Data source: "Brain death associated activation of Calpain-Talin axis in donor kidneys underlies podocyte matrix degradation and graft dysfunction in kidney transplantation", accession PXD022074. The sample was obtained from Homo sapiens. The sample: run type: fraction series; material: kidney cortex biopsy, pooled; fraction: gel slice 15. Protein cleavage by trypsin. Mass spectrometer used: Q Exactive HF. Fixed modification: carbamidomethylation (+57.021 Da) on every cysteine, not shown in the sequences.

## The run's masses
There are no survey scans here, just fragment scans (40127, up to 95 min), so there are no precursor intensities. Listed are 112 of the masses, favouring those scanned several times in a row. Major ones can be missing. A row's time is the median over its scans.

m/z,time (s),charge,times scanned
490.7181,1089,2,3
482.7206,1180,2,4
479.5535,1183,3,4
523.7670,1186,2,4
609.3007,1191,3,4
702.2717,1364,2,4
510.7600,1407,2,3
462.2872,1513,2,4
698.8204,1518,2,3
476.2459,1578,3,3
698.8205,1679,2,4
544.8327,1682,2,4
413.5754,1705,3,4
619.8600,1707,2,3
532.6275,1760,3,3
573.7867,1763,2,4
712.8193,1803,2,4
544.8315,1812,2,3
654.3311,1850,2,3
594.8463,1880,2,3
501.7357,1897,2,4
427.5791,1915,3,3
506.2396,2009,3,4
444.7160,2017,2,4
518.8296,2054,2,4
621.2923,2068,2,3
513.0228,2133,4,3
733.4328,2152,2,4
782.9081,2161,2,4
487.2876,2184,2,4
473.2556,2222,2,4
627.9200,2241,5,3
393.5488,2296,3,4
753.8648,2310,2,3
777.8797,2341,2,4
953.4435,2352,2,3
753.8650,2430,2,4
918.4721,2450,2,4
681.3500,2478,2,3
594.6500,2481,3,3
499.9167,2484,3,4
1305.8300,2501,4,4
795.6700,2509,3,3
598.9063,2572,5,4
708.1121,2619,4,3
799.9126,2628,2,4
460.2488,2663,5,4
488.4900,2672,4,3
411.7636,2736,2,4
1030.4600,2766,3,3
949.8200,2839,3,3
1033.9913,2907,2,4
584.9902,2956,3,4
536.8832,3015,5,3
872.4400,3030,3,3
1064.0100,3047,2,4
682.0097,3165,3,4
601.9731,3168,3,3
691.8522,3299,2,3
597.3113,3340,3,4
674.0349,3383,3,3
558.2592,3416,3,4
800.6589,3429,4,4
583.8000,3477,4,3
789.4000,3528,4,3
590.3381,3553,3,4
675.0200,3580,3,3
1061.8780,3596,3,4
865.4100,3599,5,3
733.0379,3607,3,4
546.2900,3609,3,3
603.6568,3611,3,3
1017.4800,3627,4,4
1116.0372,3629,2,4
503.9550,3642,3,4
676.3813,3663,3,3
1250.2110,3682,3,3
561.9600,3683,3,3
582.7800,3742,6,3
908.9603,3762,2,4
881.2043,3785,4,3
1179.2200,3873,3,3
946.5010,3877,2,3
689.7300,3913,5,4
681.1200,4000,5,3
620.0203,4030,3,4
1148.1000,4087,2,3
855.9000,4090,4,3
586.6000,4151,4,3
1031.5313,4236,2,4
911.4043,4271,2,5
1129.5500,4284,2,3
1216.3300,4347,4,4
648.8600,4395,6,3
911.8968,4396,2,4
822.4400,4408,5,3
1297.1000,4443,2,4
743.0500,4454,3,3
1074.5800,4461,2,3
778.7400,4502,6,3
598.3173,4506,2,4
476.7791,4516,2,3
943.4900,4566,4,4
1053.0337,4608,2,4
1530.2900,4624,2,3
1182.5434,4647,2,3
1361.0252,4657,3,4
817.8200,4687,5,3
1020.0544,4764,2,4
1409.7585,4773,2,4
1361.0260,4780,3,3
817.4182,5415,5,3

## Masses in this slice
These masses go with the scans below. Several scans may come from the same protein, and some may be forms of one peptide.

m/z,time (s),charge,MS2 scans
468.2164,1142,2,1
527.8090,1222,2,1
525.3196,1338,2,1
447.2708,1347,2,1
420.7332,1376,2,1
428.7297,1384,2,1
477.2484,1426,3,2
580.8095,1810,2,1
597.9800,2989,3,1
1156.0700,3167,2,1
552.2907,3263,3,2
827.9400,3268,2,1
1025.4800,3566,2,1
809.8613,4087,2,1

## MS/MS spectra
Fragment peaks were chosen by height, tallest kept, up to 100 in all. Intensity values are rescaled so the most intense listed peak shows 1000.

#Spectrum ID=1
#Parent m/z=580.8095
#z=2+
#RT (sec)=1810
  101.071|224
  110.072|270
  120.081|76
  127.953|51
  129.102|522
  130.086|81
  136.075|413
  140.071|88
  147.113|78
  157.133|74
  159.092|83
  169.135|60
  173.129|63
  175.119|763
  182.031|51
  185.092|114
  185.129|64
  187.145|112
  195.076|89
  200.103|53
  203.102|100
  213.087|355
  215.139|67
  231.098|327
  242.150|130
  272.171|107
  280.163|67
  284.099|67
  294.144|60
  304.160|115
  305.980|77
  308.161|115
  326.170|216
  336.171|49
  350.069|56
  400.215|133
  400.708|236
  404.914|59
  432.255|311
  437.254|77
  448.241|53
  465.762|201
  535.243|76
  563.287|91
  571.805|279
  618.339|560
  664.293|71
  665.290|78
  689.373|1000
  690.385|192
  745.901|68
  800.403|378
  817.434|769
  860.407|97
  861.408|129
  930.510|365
Best hit: ETLQAWKER
Certainty: very strong, 99%
Alternative assignments: nothing close
Peak identities:
689.373 y5
817.434 y6
175.119 y1
618.339 y4
800.403 y6-NH3
930.510 y7
213.087 b2-H2O
231.098 b2
432.255 y3
571.805 prec-H2O^2
400.708 y6-NH3^2
101.071 immonium Q
326.170 b3-H2O
465.762 y7^2
400.215 y6-H2O^2
242.150 internal LQ
304.160 y2
187.145 internal TL-CO
203.102 a2
159.092 immonium W
215.139 internal TL
200.103 internal QA

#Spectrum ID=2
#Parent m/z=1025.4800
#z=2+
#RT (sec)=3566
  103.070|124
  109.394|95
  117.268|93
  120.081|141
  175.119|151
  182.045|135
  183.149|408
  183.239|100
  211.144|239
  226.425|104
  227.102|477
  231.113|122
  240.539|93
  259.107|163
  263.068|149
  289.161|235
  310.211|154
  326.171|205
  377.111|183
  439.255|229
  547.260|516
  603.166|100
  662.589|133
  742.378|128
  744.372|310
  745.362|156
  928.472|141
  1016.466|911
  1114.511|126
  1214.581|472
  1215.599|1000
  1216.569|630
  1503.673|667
Best hit: QFRDPEYGEWFGYLSR
Certainty: strong, 90%
Alternative assignments: nothing close
Peak identities:
1016.466 prec-H2O^2
1503.673 y12
547.260 b4
259.107 b2-NH3
175.119 y1
120.081 immonium F
928.472 y7
742.378 y6
1114.511 y9

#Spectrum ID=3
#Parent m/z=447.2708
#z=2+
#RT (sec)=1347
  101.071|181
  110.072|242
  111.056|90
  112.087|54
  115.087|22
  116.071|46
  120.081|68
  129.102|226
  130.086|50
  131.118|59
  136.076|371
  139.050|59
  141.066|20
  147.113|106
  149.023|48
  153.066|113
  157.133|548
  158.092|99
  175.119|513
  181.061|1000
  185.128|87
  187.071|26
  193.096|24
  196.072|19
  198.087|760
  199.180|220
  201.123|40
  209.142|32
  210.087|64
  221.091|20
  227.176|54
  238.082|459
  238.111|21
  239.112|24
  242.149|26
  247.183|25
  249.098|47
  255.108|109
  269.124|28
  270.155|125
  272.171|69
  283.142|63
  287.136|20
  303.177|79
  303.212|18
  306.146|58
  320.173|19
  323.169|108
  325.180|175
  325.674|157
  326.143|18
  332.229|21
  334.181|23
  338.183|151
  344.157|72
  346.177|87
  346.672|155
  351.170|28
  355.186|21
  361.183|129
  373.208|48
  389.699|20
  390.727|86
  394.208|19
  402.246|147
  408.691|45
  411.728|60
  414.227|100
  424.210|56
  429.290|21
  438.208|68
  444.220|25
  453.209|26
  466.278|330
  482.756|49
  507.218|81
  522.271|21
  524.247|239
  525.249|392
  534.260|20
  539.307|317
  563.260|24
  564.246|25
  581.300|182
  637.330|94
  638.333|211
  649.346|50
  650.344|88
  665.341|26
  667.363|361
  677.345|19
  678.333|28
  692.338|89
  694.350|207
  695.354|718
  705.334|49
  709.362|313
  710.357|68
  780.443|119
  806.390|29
Best hit: ILQHVQR
Certainty: very strong, 99%
Alternative assignments: nothing close
Peak identities:
175.119 y1
667.363 y5
539.307 y4
110.072 immonium H
199.180 a2
101.071 immonium Q
325.674 y5-NH3^2
402.246 y3
270.155 y4^2
780.443 y6
158.092 y1-NH3
390.727 y6^2
303.177 y2
227.176 b2
112.087 immonium R-NH3
334.181 y5^2

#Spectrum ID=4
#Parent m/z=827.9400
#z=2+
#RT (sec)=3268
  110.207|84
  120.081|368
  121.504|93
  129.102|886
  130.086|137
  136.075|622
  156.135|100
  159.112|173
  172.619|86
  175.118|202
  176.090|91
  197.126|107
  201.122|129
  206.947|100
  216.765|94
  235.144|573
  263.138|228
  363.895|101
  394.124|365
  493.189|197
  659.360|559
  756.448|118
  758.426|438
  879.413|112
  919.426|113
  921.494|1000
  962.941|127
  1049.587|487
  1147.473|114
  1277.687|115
Best hit: VYDDLKYVWLQGR
Certainty: strong, 90%
Alternative assignments: nothing close
Peak identities:
921.494 y7
136.075 immonium Y
235.144 a2
659.360 y5
1049.587 y8
758.426 y6
394.124 internal YDD
263.138 b2
175.118 y1
493.189 b4
1277.687 y10
879.413 b7-H2O

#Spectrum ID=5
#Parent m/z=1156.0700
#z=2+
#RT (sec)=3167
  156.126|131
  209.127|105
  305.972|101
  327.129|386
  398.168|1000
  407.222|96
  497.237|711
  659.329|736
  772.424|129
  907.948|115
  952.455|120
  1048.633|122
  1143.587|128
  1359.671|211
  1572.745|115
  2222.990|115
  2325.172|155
Best hit: (+26.02)-DGQAVLENVSEGGKELPGCLGR
Certainty: weak, 40%
Alternative assignments: nothing close
Peak identities:
398.168 b4
659.329 y6
497.237 b5
327.129 b3
1359.671 y13
772.424 y7
1143.587 y11
952.455 b9
907.948 y17^2

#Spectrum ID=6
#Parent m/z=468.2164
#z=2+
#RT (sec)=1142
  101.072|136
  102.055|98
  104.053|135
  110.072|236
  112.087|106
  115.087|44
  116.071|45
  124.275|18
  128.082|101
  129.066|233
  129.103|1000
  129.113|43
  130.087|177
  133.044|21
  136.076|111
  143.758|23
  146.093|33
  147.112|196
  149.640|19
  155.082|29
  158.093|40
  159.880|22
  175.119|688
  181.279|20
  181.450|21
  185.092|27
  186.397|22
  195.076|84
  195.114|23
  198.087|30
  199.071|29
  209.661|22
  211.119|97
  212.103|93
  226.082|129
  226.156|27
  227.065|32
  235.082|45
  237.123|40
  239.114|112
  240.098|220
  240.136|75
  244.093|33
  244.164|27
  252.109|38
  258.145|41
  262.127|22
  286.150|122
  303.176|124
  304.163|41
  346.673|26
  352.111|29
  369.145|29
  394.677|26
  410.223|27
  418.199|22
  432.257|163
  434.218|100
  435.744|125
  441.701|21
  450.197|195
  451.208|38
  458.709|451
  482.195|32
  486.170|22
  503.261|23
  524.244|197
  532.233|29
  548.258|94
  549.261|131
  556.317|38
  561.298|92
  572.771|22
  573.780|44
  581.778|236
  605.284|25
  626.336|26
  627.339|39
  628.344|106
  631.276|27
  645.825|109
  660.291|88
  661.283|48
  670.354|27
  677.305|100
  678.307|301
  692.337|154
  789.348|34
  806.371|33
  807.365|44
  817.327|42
Best hit: QDMEKER
Certainty: very strong, 99%
Alternative assignments: nothing close
Peak identities:
175.119 y1
432.257 y3
692.337 y5
101.072 a1
104.053 immonium M
226.082 b2-H2O
286.150 y2-H2O
112.087 immonium R-NH3
102.055 immonium E
561.298 y4
807.365 y6
129.113 immonium R
304.163 y2
158.093 y1-NH3
789.348 y6-H2O
244.093 b2
227.065 b2-NH3
346.673 y5^2
486.170 b4-H2O

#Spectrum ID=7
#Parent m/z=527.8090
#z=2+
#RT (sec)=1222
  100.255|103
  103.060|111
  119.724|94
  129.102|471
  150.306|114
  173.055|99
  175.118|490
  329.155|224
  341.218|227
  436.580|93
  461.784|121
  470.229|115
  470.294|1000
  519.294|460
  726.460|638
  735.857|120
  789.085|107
Best hit: DGRPVKVQR
Certainty: strong, 95%
Alternative assignments: nothing close
Peak identities:
470.294 y8^2
726.460 y6
175.118 y1
519.294 prec-NH3^2
329.155 b3
461.784 y8-NH3^2
173.055 b2

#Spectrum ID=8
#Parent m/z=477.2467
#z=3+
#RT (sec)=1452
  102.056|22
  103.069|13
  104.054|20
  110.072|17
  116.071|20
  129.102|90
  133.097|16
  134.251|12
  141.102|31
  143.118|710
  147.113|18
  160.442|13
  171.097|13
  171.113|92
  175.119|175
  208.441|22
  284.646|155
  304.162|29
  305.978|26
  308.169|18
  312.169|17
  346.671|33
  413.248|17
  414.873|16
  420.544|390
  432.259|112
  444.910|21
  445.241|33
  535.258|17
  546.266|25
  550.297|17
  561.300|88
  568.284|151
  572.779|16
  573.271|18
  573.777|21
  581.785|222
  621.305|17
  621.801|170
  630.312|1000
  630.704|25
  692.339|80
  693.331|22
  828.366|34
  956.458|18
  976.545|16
Against scan 6, the neutral mass is about 494.30 Da heavier. Recurring here: that scan's y1, y2, y3, y4, y5 and y5^2.
Best hit: GLPARQDMEKER
Certainty: very strong, 99%
Alternative assignments: nothing close
Peak identities:
630.312 y10^2
143.118 a2
420.544 y10^3
581.785 y9^2
175.119 y1
621.801 y10-NH3^2
568.284 internal PARQD
432.259 y3
171.113 b2
561.300 y4
692.339 y5
346.671 y5^2
304.162 y2
546.266 y8^2
102.056 immonium E
573.777 y9-NH3^2 isotope
104.054 immonium M
573.271 y9-NH3^2
621.305 y10-H2O^2
572.779 y9-H2O^2

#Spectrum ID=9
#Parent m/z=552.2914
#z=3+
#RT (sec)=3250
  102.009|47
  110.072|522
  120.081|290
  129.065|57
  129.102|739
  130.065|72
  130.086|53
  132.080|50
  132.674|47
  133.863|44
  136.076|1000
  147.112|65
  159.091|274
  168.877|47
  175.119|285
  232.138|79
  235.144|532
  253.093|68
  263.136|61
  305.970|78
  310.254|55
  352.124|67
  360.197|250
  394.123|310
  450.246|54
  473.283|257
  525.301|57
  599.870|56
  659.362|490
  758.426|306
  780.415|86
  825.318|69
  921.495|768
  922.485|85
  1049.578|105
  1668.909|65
The same neutral mass as scan 4, in a different charge state and at about the same time. Recurring here: that scan's b2, y1, y5, y6, y7 and y8.
Best hit: VYDDLKYVWLQGR
Certainty: very strong, 99%
Alternative assignments: nothing close
Peak identities:
136.076 immonium Y
921.495 y7
235.144 a2
659.362 y5
394.123 internal YDD
758.426 y6
175.119 y1
159.091 immonium W
473.283 y4
360.197 y3
1049.578 y8
232.138 y2
263.136 b2
525.301 y8^2

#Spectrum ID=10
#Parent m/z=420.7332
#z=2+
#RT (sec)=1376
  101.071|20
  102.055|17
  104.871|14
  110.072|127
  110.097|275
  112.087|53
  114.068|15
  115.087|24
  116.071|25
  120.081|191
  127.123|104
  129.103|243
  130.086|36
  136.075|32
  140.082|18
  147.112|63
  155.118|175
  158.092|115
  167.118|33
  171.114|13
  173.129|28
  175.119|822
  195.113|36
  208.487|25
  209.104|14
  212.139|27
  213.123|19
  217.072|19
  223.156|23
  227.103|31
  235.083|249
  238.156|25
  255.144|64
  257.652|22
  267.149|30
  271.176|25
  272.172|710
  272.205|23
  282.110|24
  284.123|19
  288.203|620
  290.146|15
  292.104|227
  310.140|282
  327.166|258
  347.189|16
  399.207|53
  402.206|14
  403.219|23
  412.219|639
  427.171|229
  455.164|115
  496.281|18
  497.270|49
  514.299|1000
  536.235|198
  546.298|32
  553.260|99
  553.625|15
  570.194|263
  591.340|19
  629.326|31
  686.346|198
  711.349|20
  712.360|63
Best hit: (+26.02)-KGDPELR
Certainty: strong, 90%
Alternative assignments: nothing close
Peak identities:
514.299 y4
175.119 y1
412.219 prec-NH3^2
288.203 y2
310.140 b3-NH3
327.166 b3
536.235 b5-NH3
686.346 y6
155.118 b1
158.092 y1-NH3
127.123 a1
553.260 b5
112.087 immonium R-NH3
497.270 y4-NH3
195.113 b2-NH3
629.326 y5
227.103 internal PE
212.139 b2
271.176 y2-NH3
257.652 y4^2
102.055 immonium E

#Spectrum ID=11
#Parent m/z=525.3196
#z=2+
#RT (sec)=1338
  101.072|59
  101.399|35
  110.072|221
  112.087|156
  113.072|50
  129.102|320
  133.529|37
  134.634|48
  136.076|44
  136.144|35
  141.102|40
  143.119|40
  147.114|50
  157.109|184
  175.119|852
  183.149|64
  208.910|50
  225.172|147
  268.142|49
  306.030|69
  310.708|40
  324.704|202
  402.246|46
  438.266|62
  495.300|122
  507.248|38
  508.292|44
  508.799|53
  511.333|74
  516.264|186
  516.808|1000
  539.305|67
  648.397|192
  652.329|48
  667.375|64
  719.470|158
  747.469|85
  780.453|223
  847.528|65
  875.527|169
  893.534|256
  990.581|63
Against scan 3, the neutral mass is about 156.10 Da heavier. Shared peaks include scan 3's y1, y3, y4, y5 and y6.
Best hit: RILQHVQR
Certainty: very strong, 99%
Alternative assignments: nothing close
Peak identities:
516.808 prec-NH3^2
175.119 y1
893.534 y7
780.453 y6
110.072 immonium H
324.704 b5^2
648.397 b5
157.109 y1-H2O
875.527 b7
719.470 a6
112.087 immonium R-NH3
747.469 b6
511.333 b4
539.305 y4
847.528 a7
667.375 y5
438.266 b7^2
101.072 immonium Q
402.246 y3

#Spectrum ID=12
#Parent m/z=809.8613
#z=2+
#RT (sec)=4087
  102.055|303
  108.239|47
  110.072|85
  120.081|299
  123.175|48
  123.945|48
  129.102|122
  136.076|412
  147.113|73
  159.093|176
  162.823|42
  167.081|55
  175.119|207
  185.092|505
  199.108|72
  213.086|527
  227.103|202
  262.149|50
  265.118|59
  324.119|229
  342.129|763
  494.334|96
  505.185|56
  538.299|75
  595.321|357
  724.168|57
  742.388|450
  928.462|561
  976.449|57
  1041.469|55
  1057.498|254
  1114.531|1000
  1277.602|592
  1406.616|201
Compared with scan 2, the neutral mass is about 431.24 Da lighter. Recurring here: that scan's y1, y6, y7 and y9.
Best hit: DPEYGEWFGYLSR
Certainty: very strong, 99%
Alternative assignments: nothing close
Peak identities:
1114.531 y9
342.129 b3
1277.602 y10
928.462 y7
213.086 b2
185.092 a2
742.388 y6
136.076 immonium Y
595.321 y5
102.055 immonium E
120.081 immonium F
1057.498 y8
324.119 b3-H2O
175.119 y1
227.103 internal PE
1406.616 y11
159.093 immonium W
538.299 y4
199.108 internal PE-CO
505.185 b4
262.149 y2

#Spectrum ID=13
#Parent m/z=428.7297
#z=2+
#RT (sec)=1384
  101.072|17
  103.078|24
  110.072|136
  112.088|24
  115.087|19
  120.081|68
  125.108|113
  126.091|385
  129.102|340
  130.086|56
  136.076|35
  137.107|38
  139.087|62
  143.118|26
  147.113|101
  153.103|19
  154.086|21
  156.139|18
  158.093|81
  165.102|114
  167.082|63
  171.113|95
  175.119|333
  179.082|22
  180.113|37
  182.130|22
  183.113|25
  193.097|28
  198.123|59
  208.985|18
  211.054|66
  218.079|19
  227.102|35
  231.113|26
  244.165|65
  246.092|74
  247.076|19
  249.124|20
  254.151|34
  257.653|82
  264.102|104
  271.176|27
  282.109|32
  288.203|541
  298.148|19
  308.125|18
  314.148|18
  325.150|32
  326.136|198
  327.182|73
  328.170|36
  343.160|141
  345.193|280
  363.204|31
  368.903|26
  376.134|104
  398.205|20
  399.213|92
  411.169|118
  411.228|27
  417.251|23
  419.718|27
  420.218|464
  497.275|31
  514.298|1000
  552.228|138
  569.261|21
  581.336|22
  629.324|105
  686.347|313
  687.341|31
Relative to scan 10, this peptide measures about 15.99 Da heavier. The peaks in common include scan 10's y1, y2, y4, y4^2, y5 and y6. Shifted by that mass: that scan's b1 to 171.113, b3 to 343.160, b5 to 569.261.
Best hit: (+42.01)-KGDPELR
Certainty: strong, 90%
Alternative assignments: nothing close
Peak identities:
514.298 y4
288.203 y2
420.218 prec-NH3^2
175.119 y1
686.347 y6
326.136 b3-NH3
343.160 b3
552.228 b5-NH3
629.324 y5
171.113 b1
257.653 y4^2
158.093 y1-NH3
227.102 internal PE
325.150 b3-H2O
497.275 y4-NH3
271.176 y2-NH3
143.118 a1
112.088 immonium R-NH3
569.261 b5

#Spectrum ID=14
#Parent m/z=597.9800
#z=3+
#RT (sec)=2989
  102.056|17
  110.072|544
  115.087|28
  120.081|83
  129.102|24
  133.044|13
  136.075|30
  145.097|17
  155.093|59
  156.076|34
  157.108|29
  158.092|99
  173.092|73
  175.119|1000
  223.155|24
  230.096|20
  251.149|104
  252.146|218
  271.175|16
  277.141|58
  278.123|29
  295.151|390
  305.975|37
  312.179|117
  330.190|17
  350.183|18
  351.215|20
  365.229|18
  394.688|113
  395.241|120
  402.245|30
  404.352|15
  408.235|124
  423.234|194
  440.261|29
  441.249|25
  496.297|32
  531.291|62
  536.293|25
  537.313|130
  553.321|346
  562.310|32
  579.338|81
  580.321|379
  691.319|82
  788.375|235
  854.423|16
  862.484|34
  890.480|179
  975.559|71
Best hit: LRELSFSGIPCEGGLR picked at isotope +1
Certainty: strong, 90%
Alternative assignments: nothing close
Peak identities:
175.119 y1
788.375 y7
890.480 b8
394.688 y7^2
158.092 y1-NH3
120.081 immonium F
691.319 y6
531.291 y5
862.484 a8
402.245 y4
157.108 y1-H2O
102.056 immonium E
271.175 y2-NH3
133.044 immonium C(cam)

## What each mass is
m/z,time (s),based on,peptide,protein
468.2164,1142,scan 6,QDMEKER,RENBP
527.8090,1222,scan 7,DGRPVKVQR,RENBP
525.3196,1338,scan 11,RILQHVQR,RENBP
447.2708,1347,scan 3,ILQHVQR,RENBP
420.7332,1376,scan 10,(+26.02)-KGDPELR,RENBP
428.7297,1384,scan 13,(+42.01)-KGDPELR,RENBP
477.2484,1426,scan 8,GLPARQDMEKER,RENBP
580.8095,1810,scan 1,ETLQAWKER,RENBP
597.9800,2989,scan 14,LRELSFSGIPCEGGLR picked at isotope +1,TBC1D13
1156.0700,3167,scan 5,(+26.02)-DGQAVLENVSEGGKELPGCLGR (only a guess),"RENBP, if the peptide is right"
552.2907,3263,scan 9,VYDDLKYVWLQGR,RENBP
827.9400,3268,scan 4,VYDDLKYVWLQGR,RENBP
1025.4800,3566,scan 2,QFRDPEYGEWFGYLSR,RENBP
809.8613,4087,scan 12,DPEYGEWFGYLSR,RENBP

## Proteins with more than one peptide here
- Scans 1, 2, 3, 4, 6, 7, 8, 9, 10, 11, 12 and 13: 10 peptides of N-acylglucosamine 2-epimerase (RENBP, P51606). These scans cover residues 4-24, 58-70, 121-129, 223-230, 273-279 and 359-374 of its 427 residues. Scan 5 may belong here too.